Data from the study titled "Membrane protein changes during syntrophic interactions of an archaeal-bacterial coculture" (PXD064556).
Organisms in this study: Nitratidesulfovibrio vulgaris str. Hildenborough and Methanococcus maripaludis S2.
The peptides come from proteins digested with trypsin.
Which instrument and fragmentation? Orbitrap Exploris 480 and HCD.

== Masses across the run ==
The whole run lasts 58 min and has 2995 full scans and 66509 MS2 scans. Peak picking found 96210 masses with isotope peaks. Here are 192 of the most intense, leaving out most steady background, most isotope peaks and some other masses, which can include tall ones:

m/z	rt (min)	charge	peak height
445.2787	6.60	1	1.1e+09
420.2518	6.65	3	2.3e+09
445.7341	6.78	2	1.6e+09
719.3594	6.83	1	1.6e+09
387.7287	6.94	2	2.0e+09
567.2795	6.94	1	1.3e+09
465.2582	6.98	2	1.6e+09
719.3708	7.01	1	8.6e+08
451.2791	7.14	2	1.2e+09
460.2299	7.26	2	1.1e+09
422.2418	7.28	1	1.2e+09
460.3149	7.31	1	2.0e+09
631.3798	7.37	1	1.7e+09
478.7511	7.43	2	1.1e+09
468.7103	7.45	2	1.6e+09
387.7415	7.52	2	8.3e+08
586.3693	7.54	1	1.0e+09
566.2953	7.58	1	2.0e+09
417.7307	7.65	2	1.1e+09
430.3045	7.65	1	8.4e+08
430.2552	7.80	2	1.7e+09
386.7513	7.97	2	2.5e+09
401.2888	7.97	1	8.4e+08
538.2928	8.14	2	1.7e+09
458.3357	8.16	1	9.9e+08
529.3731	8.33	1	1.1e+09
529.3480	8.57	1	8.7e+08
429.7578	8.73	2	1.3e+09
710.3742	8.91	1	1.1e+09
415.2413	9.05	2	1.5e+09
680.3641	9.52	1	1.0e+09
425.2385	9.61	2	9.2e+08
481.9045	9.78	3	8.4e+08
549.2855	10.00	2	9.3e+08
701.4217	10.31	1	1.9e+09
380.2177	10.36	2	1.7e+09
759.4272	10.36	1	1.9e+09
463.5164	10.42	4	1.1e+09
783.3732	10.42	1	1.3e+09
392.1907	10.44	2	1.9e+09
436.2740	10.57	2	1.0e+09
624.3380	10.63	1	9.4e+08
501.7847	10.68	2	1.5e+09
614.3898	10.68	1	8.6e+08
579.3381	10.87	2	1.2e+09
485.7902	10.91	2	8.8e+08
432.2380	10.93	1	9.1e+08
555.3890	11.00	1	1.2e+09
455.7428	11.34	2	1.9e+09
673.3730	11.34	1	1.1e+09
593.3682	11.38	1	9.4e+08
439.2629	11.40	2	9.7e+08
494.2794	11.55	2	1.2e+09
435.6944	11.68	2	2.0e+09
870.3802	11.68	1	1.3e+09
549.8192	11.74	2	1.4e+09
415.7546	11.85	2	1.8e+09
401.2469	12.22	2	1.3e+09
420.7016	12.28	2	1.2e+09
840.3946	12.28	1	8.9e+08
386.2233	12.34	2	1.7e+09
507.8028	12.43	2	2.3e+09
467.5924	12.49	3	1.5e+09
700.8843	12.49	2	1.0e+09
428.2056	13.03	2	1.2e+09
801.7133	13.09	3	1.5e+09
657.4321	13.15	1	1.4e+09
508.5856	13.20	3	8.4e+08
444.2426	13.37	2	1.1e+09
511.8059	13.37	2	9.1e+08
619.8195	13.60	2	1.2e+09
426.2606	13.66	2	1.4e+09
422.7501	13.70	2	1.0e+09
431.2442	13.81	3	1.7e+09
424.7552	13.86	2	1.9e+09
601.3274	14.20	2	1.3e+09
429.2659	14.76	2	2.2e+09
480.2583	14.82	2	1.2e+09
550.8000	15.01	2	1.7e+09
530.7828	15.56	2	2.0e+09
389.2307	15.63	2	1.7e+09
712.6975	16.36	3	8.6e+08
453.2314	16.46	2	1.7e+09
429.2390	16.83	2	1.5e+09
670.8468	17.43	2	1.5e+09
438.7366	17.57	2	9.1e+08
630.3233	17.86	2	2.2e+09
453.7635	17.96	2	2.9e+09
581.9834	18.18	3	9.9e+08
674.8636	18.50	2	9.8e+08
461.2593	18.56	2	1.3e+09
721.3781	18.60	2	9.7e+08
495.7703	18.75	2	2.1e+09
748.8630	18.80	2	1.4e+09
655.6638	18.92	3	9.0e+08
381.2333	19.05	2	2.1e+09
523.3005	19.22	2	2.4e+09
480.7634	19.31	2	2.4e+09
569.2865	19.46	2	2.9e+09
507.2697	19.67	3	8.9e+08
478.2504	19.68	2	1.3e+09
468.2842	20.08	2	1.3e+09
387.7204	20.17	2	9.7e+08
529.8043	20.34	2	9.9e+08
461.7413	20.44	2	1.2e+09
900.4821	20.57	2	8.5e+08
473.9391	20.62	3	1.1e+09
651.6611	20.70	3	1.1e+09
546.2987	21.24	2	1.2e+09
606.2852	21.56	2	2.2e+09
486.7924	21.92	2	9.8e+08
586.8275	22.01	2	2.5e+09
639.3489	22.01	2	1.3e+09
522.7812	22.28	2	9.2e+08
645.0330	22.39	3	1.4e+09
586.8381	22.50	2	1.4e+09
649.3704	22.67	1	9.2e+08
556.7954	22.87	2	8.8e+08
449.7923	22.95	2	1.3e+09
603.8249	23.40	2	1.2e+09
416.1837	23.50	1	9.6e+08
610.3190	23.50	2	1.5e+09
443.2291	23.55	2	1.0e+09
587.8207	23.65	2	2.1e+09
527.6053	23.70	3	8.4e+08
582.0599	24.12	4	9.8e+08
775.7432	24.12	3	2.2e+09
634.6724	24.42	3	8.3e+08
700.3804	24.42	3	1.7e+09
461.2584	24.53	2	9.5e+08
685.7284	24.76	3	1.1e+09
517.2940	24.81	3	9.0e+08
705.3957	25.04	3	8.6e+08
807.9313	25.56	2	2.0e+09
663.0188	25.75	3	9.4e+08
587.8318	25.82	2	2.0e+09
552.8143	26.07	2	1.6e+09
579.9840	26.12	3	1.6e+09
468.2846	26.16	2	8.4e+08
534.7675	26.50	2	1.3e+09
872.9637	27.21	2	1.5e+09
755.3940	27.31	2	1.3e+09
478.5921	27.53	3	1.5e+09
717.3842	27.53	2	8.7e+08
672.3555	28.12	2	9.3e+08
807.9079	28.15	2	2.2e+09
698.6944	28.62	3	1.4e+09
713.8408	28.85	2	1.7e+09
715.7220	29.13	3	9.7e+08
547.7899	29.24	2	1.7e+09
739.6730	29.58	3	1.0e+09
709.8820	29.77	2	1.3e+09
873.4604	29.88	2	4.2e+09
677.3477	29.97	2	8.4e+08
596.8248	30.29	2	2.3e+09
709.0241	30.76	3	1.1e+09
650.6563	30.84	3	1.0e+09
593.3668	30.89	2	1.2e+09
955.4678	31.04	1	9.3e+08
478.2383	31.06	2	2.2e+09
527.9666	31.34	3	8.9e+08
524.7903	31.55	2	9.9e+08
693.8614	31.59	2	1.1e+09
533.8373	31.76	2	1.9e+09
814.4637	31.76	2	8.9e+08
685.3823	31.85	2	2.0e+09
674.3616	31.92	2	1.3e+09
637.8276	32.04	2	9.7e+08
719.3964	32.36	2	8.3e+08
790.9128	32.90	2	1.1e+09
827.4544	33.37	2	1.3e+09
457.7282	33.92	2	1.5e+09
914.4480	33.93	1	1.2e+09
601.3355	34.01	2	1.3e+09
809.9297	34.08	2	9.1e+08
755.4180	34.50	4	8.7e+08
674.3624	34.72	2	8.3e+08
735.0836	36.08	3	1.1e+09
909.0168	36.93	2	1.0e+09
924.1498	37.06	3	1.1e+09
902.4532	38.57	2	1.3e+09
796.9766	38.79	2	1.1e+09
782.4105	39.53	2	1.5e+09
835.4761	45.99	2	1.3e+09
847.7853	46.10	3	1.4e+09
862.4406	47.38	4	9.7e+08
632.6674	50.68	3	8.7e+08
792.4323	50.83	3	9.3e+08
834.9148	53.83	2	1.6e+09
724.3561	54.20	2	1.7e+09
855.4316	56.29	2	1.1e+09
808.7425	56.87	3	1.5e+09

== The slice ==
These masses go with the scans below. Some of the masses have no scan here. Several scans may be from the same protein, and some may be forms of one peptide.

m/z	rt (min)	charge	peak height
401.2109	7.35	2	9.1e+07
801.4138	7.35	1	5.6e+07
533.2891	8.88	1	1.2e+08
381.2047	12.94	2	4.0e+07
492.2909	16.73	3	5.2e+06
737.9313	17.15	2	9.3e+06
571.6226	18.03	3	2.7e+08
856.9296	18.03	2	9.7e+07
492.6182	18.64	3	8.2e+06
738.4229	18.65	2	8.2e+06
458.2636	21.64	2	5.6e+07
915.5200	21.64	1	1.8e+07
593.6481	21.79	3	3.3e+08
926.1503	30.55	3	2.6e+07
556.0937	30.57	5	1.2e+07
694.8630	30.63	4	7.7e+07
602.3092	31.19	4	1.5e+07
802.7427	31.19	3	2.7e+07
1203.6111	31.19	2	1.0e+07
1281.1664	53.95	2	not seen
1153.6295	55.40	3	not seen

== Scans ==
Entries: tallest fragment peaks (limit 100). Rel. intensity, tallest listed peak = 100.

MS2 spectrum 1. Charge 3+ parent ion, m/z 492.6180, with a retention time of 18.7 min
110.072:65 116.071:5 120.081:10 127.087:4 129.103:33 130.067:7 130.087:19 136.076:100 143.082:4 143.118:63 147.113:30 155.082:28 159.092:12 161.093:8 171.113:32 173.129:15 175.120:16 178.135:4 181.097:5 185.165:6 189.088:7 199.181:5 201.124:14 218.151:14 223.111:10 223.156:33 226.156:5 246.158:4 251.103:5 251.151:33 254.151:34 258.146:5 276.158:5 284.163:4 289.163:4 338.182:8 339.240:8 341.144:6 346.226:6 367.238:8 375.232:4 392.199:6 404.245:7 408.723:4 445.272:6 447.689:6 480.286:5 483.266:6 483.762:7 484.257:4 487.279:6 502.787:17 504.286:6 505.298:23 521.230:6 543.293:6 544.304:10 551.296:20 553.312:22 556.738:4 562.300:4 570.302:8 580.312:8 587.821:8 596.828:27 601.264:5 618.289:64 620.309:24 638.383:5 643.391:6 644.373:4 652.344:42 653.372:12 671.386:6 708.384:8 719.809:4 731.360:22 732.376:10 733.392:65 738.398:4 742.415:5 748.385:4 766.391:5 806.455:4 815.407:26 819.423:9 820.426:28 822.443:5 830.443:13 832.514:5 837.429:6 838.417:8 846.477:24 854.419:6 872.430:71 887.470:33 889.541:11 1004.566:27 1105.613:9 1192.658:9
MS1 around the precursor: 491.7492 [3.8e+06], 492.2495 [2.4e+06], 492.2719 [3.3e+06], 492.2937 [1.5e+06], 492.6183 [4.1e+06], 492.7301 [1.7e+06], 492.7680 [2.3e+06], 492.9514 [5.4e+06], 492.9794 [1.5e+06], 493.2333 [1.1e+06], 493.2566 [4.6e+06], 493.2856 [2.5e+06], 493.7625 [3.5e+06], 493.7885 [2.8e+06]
Plausible peptides:
1. AVISTN[Deamidated]GTLITKEK - 99%
Assignments: {"y(1)-H2O": 129.10, "y(2)-NH3++": 130.07, "y(1)-NH3": 130.09, "a(2)": 143.12, "y(1)": 147.11, "b(2)": 171.11, "y(2)-H2O": 258.15, "y(2)": 276.16, "y(3)": 404.25, "y(8)++": 445.27, "y(9)++": 502.79, "y(4)": 505.30, "y(10)-H2O++": 544.30, "y(10)++": 553.31, "y(11)-H2O++": 587.82, "y(11)++": 596.83, "y(12)-H2O++": 644.37, "y(12)++": 653.37, "y(7)": 832.51, "y(8)": 889.54, "y(9)": 1004.57, "y(10)": 1105.61, "y(11)": 1192.66}

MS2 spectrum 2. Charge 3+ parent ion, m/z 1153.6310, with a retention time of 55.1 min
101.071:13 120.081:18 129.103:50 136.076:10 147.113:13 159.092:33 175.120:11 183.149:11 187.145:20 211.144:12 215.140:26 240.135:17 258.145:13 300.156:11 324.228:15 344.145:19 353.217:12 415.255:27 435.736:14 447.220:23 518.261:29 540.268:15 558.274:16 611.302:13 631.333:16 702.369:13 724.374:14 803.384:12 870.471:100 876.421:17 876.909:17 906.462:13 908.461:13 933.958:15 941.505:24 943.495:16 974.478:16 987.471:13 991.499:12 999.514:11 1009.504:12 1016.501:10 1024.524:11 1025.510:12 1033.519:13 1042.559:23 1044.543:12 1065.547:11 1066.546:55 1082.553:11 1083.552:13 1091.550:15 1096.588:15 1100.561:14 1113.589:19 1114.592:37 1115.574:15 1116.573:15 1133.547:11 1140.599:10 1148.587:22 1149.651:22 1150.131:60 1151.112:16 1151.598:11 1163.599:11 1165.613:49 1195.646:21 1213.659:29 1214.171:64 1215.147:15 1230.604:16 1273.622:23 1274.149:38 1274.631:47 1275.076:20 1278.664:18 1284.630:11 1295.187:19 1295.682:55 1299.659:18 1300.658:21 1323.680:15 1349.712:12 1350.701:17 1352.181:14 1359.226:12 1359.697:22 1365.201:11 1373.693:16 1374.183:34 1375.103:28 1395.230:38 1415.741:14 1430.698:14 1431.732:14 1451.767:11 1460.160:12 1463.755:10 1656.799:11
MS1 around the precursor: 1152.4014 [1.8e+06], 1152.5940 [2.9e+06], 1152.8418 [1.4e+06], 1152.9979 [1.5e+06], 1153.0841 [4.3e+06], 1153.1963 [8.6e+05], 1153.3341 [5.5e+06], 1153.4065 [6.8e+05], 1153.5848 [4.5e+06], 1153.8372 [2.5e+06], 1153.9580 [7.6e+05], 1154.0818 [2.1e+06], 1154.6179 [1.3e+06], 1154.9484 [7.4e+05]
Plausible peptides:
1. TIIDDLAQYGAPVMLFSGGEPLVRQDLVELAK - 60%
Assignments: {"Q immonium": 101.07, "F immonium": 120.08, "y(1)-H2O": 129.10, "Y immonium": 136.08, "y(1)": 147.11, "a(2)": 187.15, "b(2)": 215.14, "b(5)-H2O": 540.27, "b(5)": 558.27, "b(7)-H2O": 724.37, "b(8)": 870.47, "b(9)-NH3": 1016.50, "b(9)": 1033.52, "y(19)-H2O++": 1042.56, "y(29)+++": 1044.54, "y(21)++": 1149.65, "y(23)++": 1213.66, "y(23)++ isotope": 1214.17, "y(24)++": 1295.19, "y(24)++ isotope": 1295.68, "y(25)-NH3++": 1350.70, "y(25)++": 1359.23}

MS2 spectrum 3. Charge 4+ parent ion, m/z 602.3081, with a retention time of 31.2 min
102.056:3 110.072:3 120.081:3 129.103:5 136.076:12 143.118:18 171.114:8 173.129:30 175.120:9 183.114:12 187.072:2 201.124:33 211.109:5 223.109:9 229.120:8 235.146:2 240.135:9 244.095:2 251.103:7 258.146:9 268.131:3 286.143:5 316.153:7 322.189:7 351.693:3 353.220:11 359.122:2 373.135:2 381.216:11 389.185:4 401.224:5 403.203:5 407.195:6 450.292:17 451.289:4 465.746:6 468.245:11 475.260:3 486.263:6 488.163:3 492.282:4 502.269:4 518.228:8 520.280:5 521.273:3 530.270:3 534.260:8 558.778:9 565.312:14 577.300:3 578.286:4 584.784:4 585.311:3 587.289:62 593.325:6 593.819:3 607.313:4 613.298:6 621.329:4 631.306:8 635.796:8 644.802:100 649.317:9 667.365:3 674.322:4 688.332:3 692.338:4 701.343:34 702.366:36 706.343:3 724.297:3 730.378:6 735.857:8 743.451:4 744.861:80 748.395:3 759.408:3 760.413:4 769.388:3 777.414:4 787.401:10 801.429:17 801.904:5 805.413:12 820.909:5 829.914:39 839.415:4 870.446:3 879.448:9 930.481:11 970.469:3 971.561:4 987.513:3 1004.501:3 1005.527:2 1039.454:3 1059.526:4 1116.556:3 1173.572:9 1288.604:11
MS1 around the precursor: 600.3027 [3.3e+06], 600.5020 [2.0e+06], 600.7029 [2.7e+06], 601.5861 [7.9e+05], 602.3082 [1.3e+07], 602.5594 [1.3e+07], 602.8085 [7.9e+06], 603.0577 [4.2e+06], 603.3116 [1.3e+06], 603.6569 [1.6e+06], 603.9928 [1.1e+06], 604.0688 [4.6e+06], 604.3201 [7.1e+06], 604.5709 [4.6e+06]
Plausible peptides:
1. EVGLSYVGISLDGGEEVHDKFR - 99%
Assignments: {"a(1)": 102.06, "H immonium": 110.07, "F immonium": 120.08, "Y immonium": 136.08, "internal GL-CO": 143.12, "internal GL": 171.11, "y(1)": 175.12, "internal GE": 187.07, "a(2)": 201.12, "b(2)-H2O": 211.11, "internal SY-CO": 223.11, "b(2)": 229.12, "internal GGE": 244.10, "internal SY": 251.10, "a(3)": 258.15, "b(3)-H2O": 268.13, "b(3)": 286.14, "internal SLD": 316.15, "y(2)": 322.19, "y(5)++": 351.69, "internal DGGE": 359.12, "internal GGEE": 373.14, "b(4)-H2O": 381.22, "y(6)++": 401.22, "internal SYVG": 407.20, "y(3)": 450.29, "y(7)++": 465.75, "b(5)-H2O": 468.25, "b(5)": 486.26, "y(8)++": 530.27, "y(9)++": 558.78, "y(4)": 565.31, "y(10)-H2O++": 578.29, "y(10)++": 587.29, "a(6)": 621.33, "b(6)-H2O": 631.31, "y(11)-H2O++": 635.80, "y(11)++": 644.80, "b(6)": 649.32, "y(12)-H2O++": 692.34, "y(12)++": 701.34, "y(5)": 702.37, "b(7)-H2O": 730.38, "y(13)-H2O++": 735.86, "y(13)++": 744.86, "b(7)": 748.40, "a(8)": 777.41, "b(8)-H2O": 787.40, "y(6)": 801.43, "b(8)": 805.41, "y(15)-H2O++": 820.91, "y(15)++": 829.91, "y(16)-H2O++": 870.45, "y(16)++": 879.45, "y(7)": 930.48, "b(10)-H2O": 987.51, "y(18)++": 1004.50, "b(10)": 1005.53, "y(8)": 1059.53, "y(9)": 1116.56, "y(10)": 1173.57, "y(11)": 1288.60}

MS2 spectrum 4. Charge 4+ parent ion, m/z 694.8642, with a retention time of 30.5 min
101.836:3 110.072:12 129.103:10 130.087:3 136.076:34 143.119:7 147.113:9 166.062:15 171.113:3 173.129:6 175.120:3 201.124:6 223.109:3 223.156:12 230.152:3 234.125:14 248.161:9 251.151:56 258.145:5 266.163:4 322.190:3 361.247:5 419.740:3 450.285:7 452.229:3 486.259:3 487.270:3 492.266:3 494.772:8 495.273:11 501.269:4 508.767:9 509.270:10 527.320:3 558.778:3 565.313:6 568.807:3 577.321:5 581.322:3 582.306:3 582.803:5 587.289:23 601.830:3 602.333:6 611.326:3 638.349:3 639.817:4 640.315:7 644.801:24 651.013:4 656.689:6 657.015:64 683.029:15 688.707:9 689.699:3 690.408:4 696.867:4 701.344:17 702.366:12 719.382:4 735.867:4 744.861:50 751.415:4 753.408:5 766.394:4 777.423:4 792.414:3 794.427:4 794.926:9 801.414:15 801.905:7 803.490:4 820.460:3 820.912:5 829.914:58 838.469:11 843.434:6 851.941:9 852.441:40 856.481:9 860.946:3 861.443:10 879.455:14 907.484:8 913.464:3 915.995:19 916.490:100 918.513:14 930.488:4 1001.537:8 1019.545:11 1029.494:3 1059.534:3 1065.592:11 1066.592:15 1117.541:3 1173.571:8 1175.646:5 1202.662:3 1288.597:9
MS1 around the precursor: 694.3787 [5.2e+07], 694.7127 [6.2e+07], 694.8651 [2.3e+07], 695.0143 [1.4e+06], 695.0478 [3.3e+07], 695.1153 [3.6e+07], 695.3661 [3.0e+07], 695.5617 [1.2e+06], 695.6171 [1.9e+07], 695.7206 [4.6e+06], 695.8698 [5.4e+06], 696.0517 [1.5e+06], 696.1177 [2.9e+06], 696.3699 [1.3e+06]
Compared with scan 3, the neutral mass is about 370.22 Da heavier. Recurring here: scan 3's y(10), y(10)++, y(11), y(11)++, y(12)++, y(13)++, y(15)++ and y(16)++. Shifted by that mass: scan 3's b(5) to 856.48 (b(8) here), b(6) to 1019.55 (b(9) here), b(8) to 1175.65 (b(11) here).
Plausible peptides:
1. ELKEVGLSYVGISLDGGEEVHDKFR - 99%
Assignments: {"H immonium": 110.07, "Y immonium": 136.08, "y(1)": 175.12, "internal GLS": 258.15, "y(2)": 322.19, "b(8)-H2O++": 419.74, "y(3)": 450.29, "b(9)-H2O++": 501.27, "y(9)++": 558.78, "y(4)": 565.31, "y(10)++": 587.29, "b(6)-H2O": 638.35, "y(11)++": 644.80, "y(12)++": 701.34, "y(5)": 702.37, "y(13)++": 744.86, "y(15)-H2O++": 820.91, "y(15)++": 829.91, "b(8)-H2O": 838.47, "b(8)": 856.48, "y(16)++": 879.46, "y(7)-NH3": 913.46, "y(7)": 930.49, "b(9)-H2O": 1001.54, "b(9)": 1019.55, "y(8)": 1059.53, "y(10)": 1173.57, "b(11)": 1175.65, "y(11)": 1288.60}
Likely co-fragmented peptide: LHKDSINAHFDILSELTK (3+, m/z 694.38): y(1) 147.11, y(2) 248.16, b(2) 251.15, y(3) 361.25, y(5) 577.32, y(6) 690.41, y(7) 803.49, y(9) 1065.59

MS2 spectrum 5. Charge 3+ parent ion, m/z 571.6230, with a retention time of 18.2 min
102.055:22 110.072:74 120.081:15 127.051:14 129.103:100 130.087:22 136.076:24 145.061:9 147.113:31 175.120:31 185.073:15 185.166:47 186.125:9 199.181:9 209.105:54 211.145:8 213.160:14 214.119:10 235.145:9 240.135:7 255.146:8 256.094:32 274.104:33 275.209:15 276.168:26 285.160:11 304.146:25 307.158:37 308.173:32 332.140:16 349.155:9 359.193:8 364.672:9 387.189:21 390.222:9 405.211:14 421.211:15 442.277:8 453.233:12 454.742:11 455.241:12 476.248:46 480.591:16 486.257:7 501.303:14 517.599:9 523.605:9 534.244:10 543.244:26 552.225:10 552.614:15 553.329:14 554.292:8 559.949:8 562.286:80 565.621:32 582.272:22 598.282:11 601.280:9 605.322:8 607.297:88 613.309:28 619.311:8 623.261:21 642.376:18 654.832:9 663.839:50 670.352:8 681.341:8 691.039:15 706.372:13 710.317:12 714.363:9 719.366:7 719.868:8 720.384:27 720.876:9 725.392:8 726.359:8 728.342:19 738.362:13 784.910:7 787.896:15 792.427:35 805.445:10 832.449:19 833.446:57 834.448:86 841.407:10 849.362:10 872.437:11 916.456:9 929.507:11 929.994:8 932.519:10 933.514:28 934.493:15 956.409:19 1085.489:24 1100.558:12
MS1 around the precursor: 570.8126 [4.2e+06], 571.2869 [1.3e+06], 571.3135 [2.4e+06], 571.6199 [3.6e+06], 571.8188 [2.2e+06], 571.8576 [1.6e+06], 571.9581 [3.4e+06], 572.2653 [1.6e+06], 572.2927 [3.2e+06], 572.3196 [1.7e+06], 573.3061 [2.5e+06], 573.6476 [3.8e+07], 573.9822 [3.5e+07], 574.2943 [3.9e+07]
Plausible peptides:
1. GSELIKEDLDHAETR - 99%
Assignments: {"E immonium": 102.06, "H immonium": 110.07, "b(2)-H2O": 127.05, "b(2)": 145.06, "y(1)": 175.12, "b(3)-H2O": 256.09, "b(3)": 274.10, "y(2)": 276.17, "y(5)++": 307.16, "a(4)": 359.19, "y(6)++": 364.67, "b(4)": 387.19, "y(3)": 405.21, "y(7)++": 421.21, "y(4)": 476.25, "y(12)+++": 480.59, "internal IKED": 486.26, "y(13)+++": 523.61, "y(9)-H2O++": 534.24, "y(9)++": 543.24, "y(14)+++": 552.61, "prec-H2O+++": 565.62, "y(10)++": 607.30, "y(5)": 613.31, "b(11)++": 619.31, "b(12)++": 654.83, "y(11)++": 663.84, "y(6)-H2O": 710.32, "y(12)++": 720.38, "y(6)": 728.34, "y(13)++": 784.91, "b(8)": 872.44, "y(9)": 1085.49, "b(10)": 1100.56}

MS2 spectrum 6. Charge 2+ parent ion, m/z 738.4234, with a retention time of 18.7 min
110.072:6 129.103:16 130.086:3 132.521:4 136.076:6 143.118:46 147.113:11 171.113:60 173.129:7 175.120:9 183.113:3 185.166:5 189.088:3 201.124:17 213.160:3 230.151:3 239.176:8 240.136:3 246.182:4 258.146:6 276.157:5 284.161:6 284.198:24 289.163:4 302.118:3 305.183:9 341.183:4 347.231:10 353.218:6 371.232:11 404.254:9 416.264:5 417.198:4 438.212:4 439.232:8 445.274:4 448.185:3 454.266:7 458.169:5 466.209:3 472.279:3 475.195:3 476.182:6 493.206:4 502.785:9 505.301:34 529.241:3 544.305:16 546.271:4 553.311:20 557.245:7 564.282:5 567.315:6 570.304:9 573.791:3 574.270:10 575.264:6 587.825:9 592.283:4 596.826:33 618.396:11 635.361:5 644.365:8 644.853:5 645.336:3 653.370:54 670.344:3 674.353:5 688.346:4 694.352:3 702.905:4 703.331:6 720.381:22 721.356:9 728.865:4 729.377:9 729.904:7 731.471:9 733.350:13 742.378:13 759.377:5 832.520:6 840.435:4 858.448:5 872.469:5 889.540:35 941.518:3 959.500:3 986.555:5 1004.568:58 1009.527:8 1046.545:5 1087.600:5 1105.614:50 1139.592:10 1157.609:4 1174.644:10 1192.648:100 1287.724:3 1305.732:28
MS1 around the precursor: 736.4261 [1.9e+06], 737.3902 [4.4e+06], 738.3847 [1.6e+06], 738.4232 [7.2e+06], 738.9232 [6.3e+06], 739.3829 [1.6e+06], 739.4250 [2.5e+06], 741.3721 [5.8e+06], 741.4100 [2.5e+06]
Same neutral mass as scan 1, in a different charge state and at about the same time. The peaks in common include scan 1's y(8)++, y(9), y(9)++, y(10), y(10)++, y(11), y(11)++ and y(12)++.
Plausible peptides:
1. AVISTN[Deamidated]GTLITKEK - 99%
Assignments: {"y(1)-H2O": 129.10, "y(1)-NH3": 130.09, "a(2)": 143.12, "y(1)": 147.11, "b(2)": 171.11, "internal IS-CO": 173.13, "internal IS-H2O": 183.11, "internal VI-CO": 185.17, "internal ST": 189.09, "internal IS": 201.12, "internal VI": 213.16, "internal TK": 230.15, "y(2)-H2O": 258.15, "y(2)": 276.16, "b(3)": 284.20, "b(4)-H2O": 353.22, "b(4)": 371.23, "y(3)": 404.25, "internal ISTN[Deamidated]": 417.20, "y(8)++": 445.27, "b(5)-H2O": 454.27, "b(5)": 472.28, "y(9)++": 502.79, "y(4)": 505.30, "y(10)-H2O++": 544.31, "y(10)++": 553.31, "y(11)-H2O++": 587.83, "y(11)++": 596.83, "y(12)-H2O++": 644.37, "y(12)-NH3++": 644.85, "y(12)++": 653.37, "y(13)++": 702.91, "prec-NH3++": 729.90, "y(6)": 731.47, "y(7)": 832.52, "y(8)": 889.54, "y(9)-H2O": 986.56, "y(9)": 1004.57, "y(10)-H2O": 1087.60, "y(10)": 1105.61, "y(11)-H2O": 1174.64, "y(11)": 1192.65, "y(12)-H2O": 1287.72, "y(12)": 1305.73}

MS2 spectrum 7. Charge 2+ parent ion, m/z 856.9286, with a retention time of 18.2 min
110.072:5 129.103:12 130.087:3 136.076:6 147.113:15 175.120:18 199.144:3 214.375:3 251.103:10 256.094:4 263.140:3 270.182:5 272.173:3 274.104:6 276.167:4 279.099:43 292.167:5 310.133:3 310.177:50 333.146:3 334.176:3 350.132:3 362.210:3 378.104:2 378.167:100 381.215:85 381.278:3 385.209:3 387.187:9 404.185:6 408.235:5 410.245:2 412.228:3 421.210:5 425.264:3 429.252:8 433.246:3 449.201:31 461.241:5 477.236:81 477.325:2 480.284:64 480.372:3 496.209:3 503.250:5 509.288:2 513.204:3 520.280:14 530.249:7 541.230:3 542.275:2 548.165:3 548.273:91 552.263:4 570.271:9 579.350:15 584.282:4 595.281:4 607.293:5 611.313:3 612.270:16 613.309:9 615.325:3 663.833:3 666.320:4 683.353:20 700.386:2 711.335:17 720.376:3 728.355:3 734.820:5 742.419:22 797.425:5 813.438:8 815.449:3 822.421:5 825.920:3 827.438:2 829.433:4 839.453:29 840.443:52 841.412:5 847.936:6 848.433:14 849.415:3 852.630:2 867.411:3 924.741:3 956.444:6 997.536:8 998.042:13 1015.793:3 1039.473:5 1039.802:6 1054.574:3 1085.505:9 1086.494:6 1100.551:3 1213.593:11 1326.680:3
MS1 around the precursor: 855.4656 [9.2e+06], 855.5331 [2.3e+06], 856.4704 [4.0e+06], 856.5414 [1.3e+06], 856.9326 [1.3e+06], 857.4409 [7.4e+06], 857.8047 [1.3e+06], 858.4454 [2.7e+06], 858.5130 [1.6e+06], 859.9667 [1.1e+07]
Same neutral mass as scan 5, in a different charge state and at about the same time. Shared peaks include that scan's y(1), y(2), y(5), y(7)++, y(9), y(10)++, y(11)++ and y(12)++.
Plausible peptides:
1. GSELIKEDLDHAETR - 90%
Assignments: {"H immonium": 110.07, "y(1)": 175.12, "b(3)-H2O": 256.09, "b(3)": 274.10, "y(2)": 276.17, "b(4)": 387.19, "y(7)++": 421.21, "y(10)++": 607.29, "y(5)": 613.31, "y(11)++": 663.83, "y(12)++": 720.38, "y(7)": 841.41, "prec-H2O++": 847.94, "y(8)": 956.44, "y(9)": 1085.51, "b(10)": 1100.55, "y(10)": 1213.59, "y(11)": 1326.68}

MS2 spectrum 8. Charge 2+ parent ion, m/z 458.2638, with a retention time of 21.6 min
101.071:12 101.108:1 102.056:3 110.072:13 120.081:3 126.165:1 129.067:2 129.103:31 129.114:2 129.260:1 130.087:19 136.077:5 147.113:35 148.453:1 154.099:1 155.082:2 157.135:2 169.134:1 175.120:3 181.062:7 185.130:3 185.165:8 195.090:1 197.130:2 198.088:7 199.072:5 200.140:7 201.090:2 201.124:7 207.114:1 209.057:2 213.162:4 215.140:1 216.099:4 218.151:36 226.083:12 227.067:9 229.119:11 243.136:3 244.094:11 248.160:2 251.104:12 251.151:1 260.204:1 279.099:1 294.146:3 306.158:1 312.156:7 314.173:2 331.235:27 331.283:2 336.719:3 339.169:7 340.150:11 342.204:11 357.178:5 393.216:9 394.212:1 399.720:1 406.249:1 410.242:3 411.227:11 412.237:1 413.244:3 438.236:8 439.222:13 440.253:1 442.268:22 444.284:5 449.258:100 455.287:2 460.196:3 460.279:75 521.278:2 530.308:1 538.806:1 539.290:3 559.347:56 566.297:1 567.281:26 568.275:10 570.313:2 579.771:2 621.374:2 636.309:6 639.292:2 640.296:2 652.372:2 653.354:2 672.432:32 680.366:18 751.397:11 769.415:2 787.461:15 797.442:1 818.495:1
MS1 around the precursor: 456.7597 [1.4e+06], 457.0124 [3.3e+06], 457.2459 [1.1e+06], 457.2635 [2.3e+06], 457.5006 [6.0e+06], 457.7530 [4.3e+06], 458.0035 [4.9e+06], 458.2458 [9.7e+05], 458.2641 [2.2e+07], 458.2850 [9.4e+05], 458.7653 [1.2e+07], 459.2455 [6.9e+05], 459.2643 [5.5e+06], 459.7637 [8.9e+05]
Plausible peptides:
1. QDLVELAK - 99%
Assignments: {"a(1)": 101.07, "K immonium": 101.11, "E immonium": 102.06, "y(1)-H2O": 129.10, "y(1)-NH3": 130.09, "y(1)": 147.11, "internal LA-CO": 157.14, "internal LA": 185.13, "internal LV-CO": 185.17, "y(2)-H2O": 200.14, "y(2)-NH3": 201.12, "internal LV": 213.16, "a(2)": 216.10, "y(2)": 218.15, "b(2)-H2O": 226.08, "b(2)-NH3": 227.07, "internal DL": 229.12, "b(2)": 244.09, "internal ELA": 314.17, "y(3)": 331.24, "y(6)++": 336.72, "b(3)-H2O": 339.17, "b(3)-NH3": 340.15, "b(3)": 357.18, "internal VELA": 413.24, "b(4)-H2O": 438.24, "b(4)-NH3": 439.22, "y(4)-H2O": 442.27, "prec-H2O++": 449.26, "y(4)": 460.28, "y(5)": 559.35, "b(5)-H2O": 567.28, "y(6)": 672.43, "b(6)-H2O": 680.37, "b(7)-H2O": 751.40, "b(7)": 769.42, "y(7)": 787.46}
Likely co-fragmented peptide: IEVIDYDDMKK (3+, m/z 456.90): b(2) 243.14, b(3) 342.20, y(3) 406.25, b(4) 455.29, y(4) 521.28, b(5) 570.31, y(5) 636.31

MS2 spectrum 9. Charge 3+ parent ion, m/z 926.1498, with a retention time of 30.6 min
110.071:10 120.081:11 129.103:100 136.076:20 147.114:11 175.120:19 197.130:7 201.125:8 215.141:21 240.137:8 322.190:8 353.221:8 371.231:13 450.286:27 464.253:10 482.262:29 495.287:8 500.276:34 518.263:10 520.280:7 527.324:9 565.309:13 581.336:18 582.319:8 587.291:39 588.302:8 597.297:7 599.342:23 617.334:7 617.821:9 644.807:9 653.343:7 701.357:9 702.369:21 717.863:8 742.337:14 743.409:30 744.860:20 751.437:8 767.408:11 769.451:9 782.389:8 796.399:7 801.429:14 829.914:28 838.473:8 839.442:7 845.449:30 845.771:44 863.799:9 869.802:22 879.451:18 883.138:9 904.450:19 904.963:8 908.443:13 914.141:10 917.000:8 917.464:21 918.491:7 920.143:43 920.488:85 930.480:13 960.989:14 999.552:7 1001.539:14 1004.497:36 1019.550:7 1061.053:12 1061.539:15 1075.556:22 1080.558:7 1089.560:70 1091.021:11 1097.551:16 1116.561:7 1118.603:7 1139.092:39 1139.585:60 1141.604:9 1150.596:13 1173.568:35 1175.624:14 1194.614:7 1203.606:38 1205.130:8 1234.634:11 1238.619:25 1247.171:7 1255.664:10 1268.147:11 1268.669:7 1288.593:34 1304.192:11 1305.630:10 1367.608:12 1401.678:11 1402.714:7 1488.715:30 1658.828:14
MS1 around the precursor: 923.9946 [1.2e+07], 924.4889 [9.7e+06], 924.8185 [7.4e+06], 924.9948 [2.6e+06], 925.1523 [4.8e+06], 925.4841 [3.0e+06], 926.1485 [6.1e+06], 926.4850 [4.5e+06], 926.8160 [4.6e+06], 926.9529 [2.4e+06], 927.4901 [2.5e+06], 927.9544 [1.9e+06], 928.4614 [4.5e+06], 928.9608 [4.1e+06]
Same neutral mass as scan 4, in a different charge state and at about the same time. Recurring here: scan 4's y(7), y(10), y(10)++, y(11), y(11)++, y(13)++, y(15)++ and y(16)++.
Plausible peptides:
1. ELKEVGLSYVGISLDGGEEVHDKFR - 99%
Assignments: {"H immonium": 110.07, "F immonium": 120.08, "Y immonium": 136.08, "y(1)": 175.12, "internal LS": 201.13, "a(2)": 215.14, "y(2)": 322.19, "b(3)-H2O": 353.22, "b(3)": 371.23, "y(3)": 450.29, "b(4)-H2O": 482.26, "b(4)": 500.28, "y(4)": 565.31, "b(5)-H2O": 581.34, "b(5)-NH3": 582.32, "y(10)++": 587.29, "b(5)": 599.34, "y(11)++": 644.81, "y(5)": 702.37, "y(13)++": 744.86, "b(7)-H2O": 751.44, "b(7)": 769.45, "y(6)": 801.43, "y(15)++": 829.91, "b(8)-H2O": 838.47, "b(8)-NH3": 839.44, "y(16)++": 879.45, "y(24)+++": 883.14, "prec-H2O+++": 920.14, "y(7)": 930.48, "y(17)++": 960.99, "b(9)-H2O": 1001.54, "y(18)++": 1004.50, "b(9)": 1019.55, "y(19)++": 1061.05, "y(20)-H2O++": 1080.56, "y(20)++": 1089.56, "b(21)-H2O++": 1097.55, "y(9)": 1116.56, "b(10)": 1118.60, "y(21)++": 1139.09, "y(21)++ isotope": 1139.59, "y(10)": 1173.57, "b(11)": 1175.62, "y(22)-H2O++": 1194.61, "y(22)++": 1203.61, "y(11)": 1288.59, "y(12)": 1401.68, "y(13)": 1488.72, "y(15)": 1658.83}

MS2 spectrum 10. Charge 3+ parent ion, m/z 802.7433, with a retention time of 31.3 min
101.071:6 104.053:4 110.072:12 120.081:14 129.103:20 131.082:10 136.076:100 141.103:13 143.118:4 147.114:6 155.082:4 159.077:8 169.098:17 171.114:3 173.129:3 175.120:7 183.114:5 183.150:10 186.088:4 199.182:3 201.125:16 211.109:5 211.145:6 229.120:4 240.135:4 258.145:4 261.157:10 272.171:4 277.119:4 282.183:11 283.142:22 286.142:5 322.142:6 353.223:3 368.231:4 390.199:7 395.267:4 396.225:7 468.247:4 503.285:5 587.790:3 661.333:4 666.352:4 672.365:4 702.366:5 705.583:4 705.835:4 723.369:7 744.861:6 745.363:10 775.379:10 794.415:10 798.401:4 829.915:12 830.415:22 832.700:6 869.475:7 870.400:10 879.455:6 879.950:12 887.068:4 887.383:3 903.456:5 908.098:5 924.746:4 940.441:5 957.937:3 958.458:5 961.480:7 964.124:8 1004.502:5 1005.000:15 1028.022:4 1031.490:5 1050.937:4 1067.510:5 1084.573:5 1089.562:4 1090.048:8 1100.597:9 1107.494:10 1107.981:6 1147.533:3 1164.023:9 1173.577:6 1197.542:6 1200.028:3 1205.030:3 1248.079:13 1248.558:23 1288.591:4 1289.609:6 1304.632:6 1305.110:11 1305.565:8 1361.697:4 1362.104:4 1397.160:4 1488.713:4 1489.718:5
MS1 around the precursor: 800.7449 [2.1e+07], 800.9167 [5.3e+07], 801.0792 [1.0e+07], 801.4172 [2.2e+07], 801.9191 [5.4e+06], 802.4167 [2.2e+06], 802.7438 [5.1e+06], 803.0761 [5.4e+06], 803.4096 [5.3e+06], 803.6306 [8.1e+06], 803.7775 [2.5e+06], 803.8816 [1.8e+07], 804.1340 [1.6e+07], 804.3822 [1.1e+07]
Same neutral mass as scan 3, at another charge and at about the same time. The peaks in common include that scan's y(1), y(5), y(10), y(11), y(13)++, y(15)++, y(16)++ and y(18)++.
Plausible peptides:
1. EVGLSYVGISLDGGEEVHDKFR - 90%
Assignments: {"H immonium": 110.07, "F immonium": 120.08, "Y immonium": 136.08, "y(1)": 175.12, "a(2)": 201.13, "b(2)-H2O": 211.11, "b(2)": 229.12, "a(3)": 258.15, "b(3)": 286.14, "b(5)-H2O": 468.25, "y(5)": 702.37, "y(13)++": 744.86, "y(13)++ isotope": 745.36, "y(15)++": 829.92, "y(15)++ isotope": 830.42, "y(16)++": 879.46, "y(16)++ isotope": 879.95, "y(18)++": 1004.50, "y(20)++": 1089.56, "b(11)-H2O": 1100.60, "y(10)": 1173.58, "y(11)": 1288.59, "y(13)": 1488.71, "y(13) isotope": 1489.72}

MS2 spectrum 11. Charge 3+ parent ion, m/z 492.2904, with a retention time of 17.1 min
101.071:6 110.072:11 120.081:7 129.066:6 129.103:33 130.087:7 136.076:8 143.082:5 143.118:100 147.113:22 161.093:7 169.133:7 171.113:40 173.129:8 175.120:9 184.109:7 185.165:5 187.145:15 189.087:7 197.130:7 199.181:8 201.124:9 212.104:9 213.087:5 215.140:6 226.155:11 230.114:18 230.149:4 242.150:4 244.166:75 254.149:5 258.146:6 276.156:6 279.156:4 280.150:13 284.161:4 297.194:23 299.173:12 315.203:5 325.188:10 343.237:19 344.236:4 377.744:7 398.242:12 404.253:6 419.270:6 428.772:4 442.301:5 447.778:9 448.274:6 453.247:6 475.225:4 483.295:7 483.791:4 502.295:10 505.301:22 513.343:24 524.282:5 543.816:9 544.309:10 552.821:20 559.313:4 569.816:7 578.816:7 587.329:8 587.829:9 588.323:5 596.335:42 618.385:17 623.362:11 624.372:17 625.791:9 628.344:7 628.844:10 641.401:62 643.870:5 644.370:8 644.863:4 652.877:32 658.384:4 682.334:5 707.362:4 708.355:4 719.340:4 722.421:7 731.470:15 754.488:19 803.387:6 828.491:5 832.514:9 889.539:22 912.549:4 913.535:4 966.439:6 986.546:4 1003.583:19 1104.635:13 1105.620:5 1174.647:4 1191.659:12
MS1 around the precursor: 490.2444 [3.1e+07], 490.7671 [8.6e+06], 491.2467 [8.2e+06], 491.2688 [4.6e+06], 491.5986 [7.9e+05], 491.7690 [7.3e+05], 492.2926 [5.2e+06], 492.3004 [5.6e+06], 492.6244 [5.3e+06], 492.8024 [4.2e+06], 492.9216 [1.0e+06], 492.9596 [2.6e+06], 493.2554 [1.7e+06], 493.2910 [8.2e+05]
Relative to scan 1, the neutral mass is about 0.98 Da lighter. Shared peaks include scan 1's b(2), y(1), y(2), y(3), y(4), y(7) and y(8). Moved by the same mass, divided by the ion's charge: that scan's y(9) to 1003.58, y(9)++ to 502.30, y(10) to 1104.64, y(10)++ to 552.82, y(11) to 1191.66.
Plausible peptides:
1. AVISTNGTLITKEK - 99%
Assignments: {"y(1)-H2O": 129.10, "y(1)-NH3": 130.09, "a(2)": 143.12, "y(1)": 147.11, "internal ST-CO": 161.09, "b(2)": 171.11, "internal IS-CO": 173.13, "internal TL-CO": 187.15, "internal ST": 189.09, "internal TL-H2O": 197.13, "internal IS": 201.12, "internal TL": 215.14, "internal TK": 230.15, "y(2)-H2O": 258.15, "y(2)": 276.16, "y(3)": 404.25, "y(9)++": 502.30, "y(4)": 505.30, "y(10)-H2O++": 543.82, "y(10)-NH3++": 544.31, "y(10)++": 552.82, "y(11)-H2O++": 587.33, "y(11)-H2O++ isotope": 587.83, "y(11)++": 596.34, "y(5)": 618.39, "y(12)-H2O++": 643.87, "y(12)-NH3++": 644.37, "y(12)++": 652.88, "y(6)": 731.47, "y(7)": 832.51, "y(8)": 889.54, "y(9)-NH3": 986.55, "y(9)": 1003.58, "y(10)": 1104.64, "y(11)": 1191.66}
Likely co-fragmented peptide: AGTIQAVVPK (2+, m/z 492.30): b(2) 129.07, b(3) 230.11, y(2) 244.17, y(3) 343.24, y(4) 442.30, y(5) 513.34, y(6) 641.40, y(7) 754.49, y(9) 912.55

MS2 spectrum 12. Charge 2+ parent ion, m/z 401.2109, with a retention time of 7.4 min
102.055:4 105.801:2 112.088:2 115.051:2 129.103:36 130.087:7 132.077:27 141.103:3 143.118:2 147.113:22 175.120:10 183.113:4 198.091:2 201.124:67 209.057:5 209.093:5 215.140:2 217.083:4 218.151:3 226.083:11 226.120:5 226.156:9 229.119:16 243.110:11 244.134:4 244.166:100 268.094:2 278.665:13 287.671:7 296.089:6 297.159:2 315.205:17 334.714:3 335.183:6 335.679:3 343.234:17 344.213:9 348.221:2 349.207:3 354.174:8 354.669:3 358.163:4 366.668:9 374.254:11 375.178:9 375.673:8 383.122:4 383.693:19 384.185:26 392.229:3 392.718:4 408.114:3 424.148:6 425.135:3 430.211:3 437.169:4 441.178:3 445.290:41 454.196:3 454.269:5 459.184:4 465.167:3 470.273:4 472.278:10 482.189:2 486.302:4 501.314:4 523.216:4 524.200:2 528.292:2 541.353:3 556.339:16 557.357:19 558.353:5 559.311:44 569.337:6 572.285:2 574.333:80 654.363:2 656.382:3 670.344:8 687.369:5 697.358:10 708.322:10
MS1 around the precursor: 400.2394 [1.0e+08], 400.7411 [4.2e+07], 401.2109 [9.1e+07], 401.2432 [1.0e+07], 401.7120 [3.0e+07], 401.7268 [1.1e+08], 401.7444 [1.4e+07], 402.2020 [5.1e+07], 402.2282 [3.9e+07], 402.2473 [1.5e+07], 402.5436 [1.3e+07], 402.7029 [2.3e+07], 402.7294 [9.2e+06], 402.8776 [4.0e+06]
Plausible peptides:
1. NQSEVPK - 99%
Assignments: {"E immonium": 102.06, "y(1)-H2O": 129.10, "y(1)-NH3": 130.09, "y(1)": 147.11, "b(2)-NH3": 226.08, "y(2)-H2O": 226.16, "b(2)": 243.11, "y(2)": 244.17, "y(6)-H2O++": 335.18, "y(6)-NH3++": 335.68, "y(3)": 343.23, "b(4)-H2O": 441.18, "y(4)-H2O": 454.27, "b(4)": 459.18, "y(4)": 472.28, "y(5)": 559.31, "y(6)-NH3": 670.34, "y(6)": 687.37}

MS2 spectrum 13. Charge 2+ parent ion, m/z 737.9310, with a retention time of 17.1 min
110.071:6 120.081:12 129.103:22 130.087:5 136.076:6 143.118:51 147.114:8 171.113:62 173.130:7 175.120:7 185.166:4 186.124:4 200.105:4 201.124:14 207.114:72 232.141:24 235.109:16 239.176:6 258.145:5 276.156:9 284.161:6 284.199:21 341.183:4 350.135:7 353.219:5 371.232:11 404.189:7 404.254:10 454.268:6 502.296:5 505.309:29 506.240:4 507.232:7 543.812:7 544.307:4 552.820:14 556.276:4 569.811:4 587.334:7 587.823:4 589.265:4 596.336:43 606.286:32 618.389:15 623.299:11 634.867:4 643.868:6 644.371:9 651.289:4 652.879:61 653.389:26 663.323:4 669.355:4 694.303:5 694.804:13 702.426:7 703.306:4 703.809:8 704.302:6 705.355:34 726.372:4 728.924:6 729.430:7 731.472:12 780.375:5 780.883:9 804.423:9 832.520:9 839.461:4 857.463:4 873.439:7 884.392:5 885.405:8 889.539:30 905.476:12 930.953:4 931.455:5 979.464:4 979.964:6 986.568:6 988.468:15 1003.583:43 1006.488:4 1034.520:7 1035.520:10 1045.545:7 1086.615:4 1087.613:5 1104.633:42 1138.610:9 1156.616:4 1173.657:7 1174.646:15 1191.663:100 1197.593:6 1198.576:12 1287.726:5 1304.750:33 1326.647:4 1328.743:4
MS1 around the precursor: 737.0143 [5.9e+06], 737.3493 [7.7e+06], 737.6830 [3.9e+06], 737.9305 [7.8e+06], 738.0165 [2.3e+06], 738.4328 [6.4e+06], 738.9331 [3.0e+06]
The same neutral mass as scan 11, in a different charge state and at about the same time. Shared peaks include scan 11's y(8), y(9), y(9)++, y(10), y(10)++, y(11), y(11)++ and y(12)++.
Plausible peptides:
1. AVISTNGTLITKEK - 99%
Assignments: {"y(1)-H2O": 129.10, "y(1)-NH3": 130.09, "a(2)": 143.12, "y(1)": 147.11, "b(2)": 171.11, "internal IS-CO": 173.13, "internal IS": 201.12, "y(2)-H2O": 258.15, "y(2)": 276.16, "b(3)": 284.20, "b(4)-H2O": 353.22, "b(4)": 371.23, "y(3)": 404.25, "b(5)-H2O": 454.27, "y(9)++": 502.30, "y(10)-H2O++": 543.81, "y(10)-NH3++": 544.31, "y(10)++": 552.82, "y(11)-H2O++": 587.33, "y(11)-NH3++": 587.82, "y(11)++": 596.34, "y(5)": 618.39, "y(12)-H2O++": 643.87, "y(12)-NH3++": 644.37, "y(12)++": 652.88, "prec-H2O++": 728.92, "prec-H2O++ isotope": 729.43, "y(6)": 731.47, "y(7)": 832.52, "b(9)-H2O": 839.46, "y(8)": 889.54, "y(9)": 1003.58, "y(10)-H2O": 1086.62, "y(10)-NH3": 1087.61, "y(10)": 1104.63, "y(11)-H2O": 1173.66, "y(11)-NH3": 1174.65, "y(11)": 1191.66, "y(12)-NH3": 1287.73, "y(12)": 1304.75, "b(13)": 1328.74}
Likely co-fragmented peptide: SFDDGKPHQYETVVTTGDGR (3+, m/z 737.01): y(1) 175.12, y(2) 232.14, b(2) 235.11, b(3) 350.14, y(4) 404.19, y(6) 606.29, y(7) 705.36, y(8) 804.42, b(8) 884.39, y(9) 905.48, y(10) 1034.52

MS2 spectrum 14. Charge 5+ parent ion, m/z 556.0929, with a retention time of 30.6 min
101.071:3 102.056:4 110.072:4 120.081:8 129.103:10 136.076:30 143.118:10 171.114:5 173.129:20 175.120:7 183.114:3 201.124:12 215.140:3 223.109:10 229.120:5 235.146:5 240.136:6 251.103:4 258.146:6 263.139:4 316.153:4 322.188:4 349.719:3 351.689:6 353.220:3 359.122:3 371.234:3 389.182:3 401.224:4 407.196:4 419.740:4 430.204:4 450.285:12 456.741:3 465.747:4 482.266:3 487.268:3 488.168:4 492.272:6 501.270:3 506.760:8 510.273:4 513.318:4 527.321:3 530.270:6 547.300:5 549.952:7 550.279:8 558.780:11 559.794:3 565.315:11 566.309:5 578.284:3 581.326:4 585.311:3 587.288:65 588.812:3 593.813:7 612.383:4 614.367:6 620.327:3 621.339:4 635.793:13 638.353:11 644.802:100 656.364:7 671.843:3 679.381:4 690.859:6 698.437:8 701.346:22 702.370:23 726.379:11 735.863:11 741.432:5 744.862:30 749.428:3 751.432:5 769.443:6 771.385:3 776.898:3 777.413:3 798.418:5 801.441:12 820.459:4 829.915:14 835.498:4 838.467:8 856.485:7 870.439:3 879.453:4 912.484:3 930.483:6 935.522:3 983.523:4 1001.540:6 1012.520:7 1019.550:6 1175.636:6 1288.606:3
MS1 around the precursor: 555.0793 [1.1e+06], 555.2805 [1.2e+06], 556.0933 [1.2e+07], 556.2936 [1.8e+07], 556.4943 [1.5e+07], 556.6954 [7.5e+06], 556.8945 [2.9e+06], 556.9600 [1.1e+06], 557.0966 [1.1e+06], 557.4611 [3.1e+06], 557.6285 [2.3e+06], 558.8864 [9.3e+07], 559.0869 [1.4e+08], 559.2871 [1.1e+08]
Same neutral mass as scan 4, at another charge and at about the same time. Recurring here: that scan's y(9)++, y(10)++, y(11), y(11)++, y(12)++, y(13)++, y(15)++ and y(16)++.
Plausible peptides:
1. ELKEVGLSYVGISLDGGEEVHDKFR - 98%
Assignments: {"a(1)": 102.06, "H immonium": 110.07, "F immonium": 120.08, "Y immonium": 136.08, "internal GL-CO": 143.12, "internal GL": 171.11, "internal LS-CO": 173.13, "y(1)": 175.12, "internal LS-H2O": 183.11, "internal LS": 201.12, "a(2)": 215.14, "internal SY-CO": 223.11, "internal EV": 229.12, "internal YV-CO": 235.15, "internal KE-H2O": 240.14, "internal SY": 251.10, "internal KE": 258.15, "internal YV": 263.14, "internal SLD": 316.15, "y(2)": 322.19, "y(5)++": 351.69, "b(3)-H2O": 353.22, "internal DGGE": 359.12, "b(3)": 371.23, "y(6)++": 401.22, "internal SYVG": 407.20, "b(8)-H2O++": 419.74, "y(11)+++": 430.20, "y(3)": 450.29, "y(7)-H2O++": 456.74, "y(7)++": 465.75, "b(4)-H2O": 482.27, "b(9)-H2O++": 501.27, "b(9)++": 510.27, "y(8)++": 530.27, "y(4)-H2O": 547.30, "y(9)++": 558.78, "y(4)": 565.32, "y(10)-H2O++": 578.28, "b(5)-H2O": 581.33, "y(10)++": 587.29, "y(11)-H2O++": 635.79, "b(6)-H2O": 638.35, "y(11)++": 644.80, "b(6)": 656.36, "b(13)-H2O++": 679.38, "y(12)++": 701.35, "y(5)": 702.37, "y(13)-H2O++": 735.86, "y(13)++": 744.86, "b(7)-H2O": 751.43, "b(7)": 769.44, "y(6)": 801.44, "y(15)++": 829.92, "b(8)-H2O": 838.47, "b(8)": 856.49, "y(16)-H2O++": 870.44, "y(16)++": 879.45, "y(7)-H2O": 912.48, "y(7)": 930.48, "b(9)-H2O": 1001.54, "b(9)": 1019.55, "b(11)": 1175.64, "y(11)": 1288.61}

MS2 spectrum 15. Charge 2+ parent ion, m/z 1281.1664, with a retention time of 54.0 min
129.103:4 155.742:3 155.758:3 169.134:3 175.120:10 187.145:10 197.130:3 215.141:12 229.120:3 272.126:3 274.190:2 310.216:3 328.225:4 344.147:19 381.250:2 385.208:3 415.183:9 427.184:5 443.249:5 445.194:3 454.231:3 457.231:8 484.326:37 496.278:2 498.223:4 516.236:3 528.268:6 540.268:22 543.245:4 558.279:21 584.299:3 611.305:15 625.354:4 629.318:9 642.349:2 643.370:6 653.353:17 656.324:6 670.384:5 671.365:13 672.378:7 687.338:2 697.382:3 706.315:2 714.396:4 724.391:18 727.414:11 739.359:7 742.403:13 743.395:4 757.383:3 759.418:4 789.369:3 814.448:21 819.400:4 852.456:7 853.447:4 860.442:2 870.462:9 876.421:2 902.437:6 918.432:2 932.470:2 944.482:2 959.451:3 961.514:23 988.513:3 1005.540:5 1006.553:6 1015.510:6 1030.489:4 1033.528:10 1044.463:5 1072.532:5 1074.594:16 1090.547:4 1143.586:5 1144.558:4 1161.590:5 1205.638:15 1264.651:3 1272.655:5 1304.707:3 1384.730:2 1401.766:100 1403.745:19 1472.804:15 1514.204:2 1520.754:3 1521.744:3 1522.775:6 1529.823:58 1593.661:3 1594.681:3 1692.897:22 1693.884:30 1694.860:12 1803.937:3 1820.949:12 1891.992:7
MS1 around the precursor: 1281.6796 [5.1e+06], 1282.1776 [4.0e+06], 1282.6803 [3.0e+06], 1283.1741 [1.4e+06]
Plausible peptides: not identified

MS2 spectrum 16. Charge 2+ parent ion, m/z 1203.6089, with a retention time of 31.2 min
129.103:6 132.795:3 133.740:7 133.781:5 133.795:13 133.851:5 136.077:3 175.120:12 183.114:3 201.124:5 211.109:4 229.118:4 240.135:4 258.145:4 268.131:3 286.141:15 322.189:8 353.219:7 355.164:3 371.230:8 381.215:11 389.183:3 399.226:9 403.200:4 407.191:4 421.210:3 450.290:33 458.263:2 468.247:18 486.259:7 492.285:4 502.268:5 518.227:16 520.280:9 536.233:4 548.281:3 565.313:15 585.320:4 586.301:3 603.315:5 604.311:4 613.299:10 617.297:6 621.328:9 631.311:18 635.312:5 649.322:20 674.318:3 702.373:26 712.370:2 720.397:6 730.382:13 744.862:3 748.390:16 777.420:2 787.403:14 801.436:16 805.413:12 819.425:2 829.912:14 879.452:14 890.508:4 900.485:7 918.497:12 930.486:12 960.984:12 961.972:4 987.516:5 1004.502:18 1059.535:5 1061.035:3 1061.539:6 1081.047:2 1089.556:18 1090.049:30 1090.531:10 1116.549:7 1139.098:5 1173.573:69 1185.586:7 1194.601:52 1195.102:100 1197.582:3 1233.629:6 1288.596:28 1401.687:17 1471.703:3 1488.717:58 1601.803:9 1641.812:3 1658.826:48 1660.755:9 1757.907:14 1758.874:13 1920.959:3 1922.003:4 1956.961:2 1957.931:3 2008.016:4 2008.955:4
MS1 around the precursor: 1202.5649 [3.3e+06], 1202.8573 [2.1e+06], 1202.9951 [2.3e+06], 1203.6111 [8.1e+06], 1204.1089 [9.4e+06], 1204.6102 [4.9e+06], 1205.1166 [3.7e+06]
Same neutral mass as scan 3, in a different charge state and at about the same time. Recurring here: that scan's y(8), y(9), y(10), y(11), y(13)++, y(15)++, y(16)++ and y(18)++.
Plausible peptides:
1. EVGLSYVGISLDGGEEVHDKFR - 99%
Assignments: {"Y immonium": 136.08, "y(1)": 175.12, "a(2)": 201.12, "b(2)-H2O": 211.11, "b(2)": 229.12, "a(3)": 258.15, "b(3)-H2O": 268.13, "b(3)": 286.14, "y(2)": 322.19, "a(4)": 371.23, "b(4)-H2O": 381.22, "b(4)": 399.23, "internal GLSY": 421.21, "y(3)": 450.29, "a(5)": 458.26, "b(5)-H2O": 468.25, "b(5)": 486.26, "y(4)-NH3": 548.28, "y(4)": 565.31, "a(6)": 621.33, "b(6)-H2O": 631.31, "b(6)": 649.32, "y(5)": 702.37, "a(7)": 720.40, "b(7)-H2O": 730.38, "y(13)++": 744.86, "b(7)": 748.39, "a(8)": 777.42, "b(8)-H2O": 787.40, "y(6)": 801.44, "b(8)": 805.41, "y(15)++": 829.91, "y(16)++": 879.45, "a(9)": 890.51, "b(9)-H2O": 900.49, "b(9)": 918.50, "y(7)": 930.49, "y(17)++": 960.98, "b(10)-H2O": 987.52, "y(18)++": 1004.50, "y(8)": 1059.54, "y(19)++": 1061.04, "y(19)++ isotope": 1061.54, "y(20)-NH3++": 1081.05, "y(20)++": 1089.56, "y(20)++ isotope": 1090.05, "y(9)": 1116.55, "y(21)++": 1139.10, "y(10)": 1173.57, "prec-H2O++": 1194.60, "prec-NH3++": 1195.10, "b(12)": 1233.63, "y(11)": 1288.60, "y(12)": 1401.69, "y(13)-NH3": 1471.70, "y(13)": 1488.72, "y(14)": 1601.80, "y(15)-NH3": 1641.81, "y(15)": 1658.83, "y(16)": 1757.91, "y(17)": 1920.96, "y(18)": 2008.02}

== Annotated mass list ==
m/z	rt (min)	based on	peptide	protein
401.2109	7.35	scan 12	NQSEVPK	Pre-heme d1 synthase (Q72DS2)
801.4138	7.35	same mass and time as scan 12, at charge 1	NQSEVPK	Pre-heme d1 synthase (Q72DS2)
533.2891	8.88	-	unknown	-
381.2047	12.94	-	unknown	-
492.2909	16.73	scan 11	AVISTNGTLITKEK	Pre-heme d1 synthase (Q72DS2)
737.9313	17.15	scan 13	AVISTNGTLITKEK	Pre-heme d1 synthase (Q72DS2)
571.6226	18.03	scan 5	GSELIKEDLDHAETR	Pre-heme d1 synthase (Q72DS2)
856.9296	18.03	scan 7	GSELIKEDLDHAETR	Pre-heme d1 synthase (Q72DS2)
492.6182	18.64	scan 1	AVISTN[Deamidated]GTLITKEK	Pre-heme d1 synthase (Q72DS2)
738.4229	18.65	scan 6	AVISTN[Deamidated]GTLITKEK	Pre-heme d1 synthase (Q72DS2)
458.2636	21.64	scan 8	QDLVELAK	Pre-heme d1 synthase (Q72DS2)
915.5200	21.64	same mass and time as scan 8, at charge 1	QDLVELAK	Pre-heme d1 synthase (Q72DS2)
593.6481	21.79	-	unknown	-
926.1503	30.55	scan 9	ELKEVGLSYVGISLDGGEEVHDKFR	Pre-heme d1 synthase (Q72DS2)
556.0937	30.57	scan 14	ELKEVGLSYVGISLDGGEEVHDKFR	Pre-heme d1 synthase (Q72DS2)
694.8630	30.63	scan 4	ELKEVGLSYVGISLDGGEEVHDKFR	Pre-heme d1 synthase (Q72DS2)
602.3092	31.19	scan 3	EVGLSYVGISLDGGEEVHDKFR	Pre-heme d1 synthase (Q72DS2)
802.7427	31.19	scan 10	EVGLSYVGISLDGGEEVHDKFR	Pre-heme d1 synthase (Q72DS2)
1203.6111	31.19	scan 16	EVGLSYVGISLDGGEEVHDKFR	Pre-heme d1 synthase (Q72DS2)
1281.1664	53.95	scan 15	unknown	-
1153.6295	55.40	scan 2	TIIDDLAQYGAPVMLFSGGEPLVRQDLVELAK (uncertain)	Pre-heme d1 synthase (Q72DS2), if the peptide is right

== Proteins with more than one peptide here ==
- Scans 1, 3, 4, 5, 6, 7, 8, 9, 10, 11, 12, 13, 14 and 16: 6 peptides of Pre-heme d1 synthase (DVU_0857, Q72DS2, Nitratidesulfovibrio vulgaris). These scans cover residues 101-108, 117-130, 133-157, 190-196 and 220-234 of its 393 residues. Scan 2 may belong here too.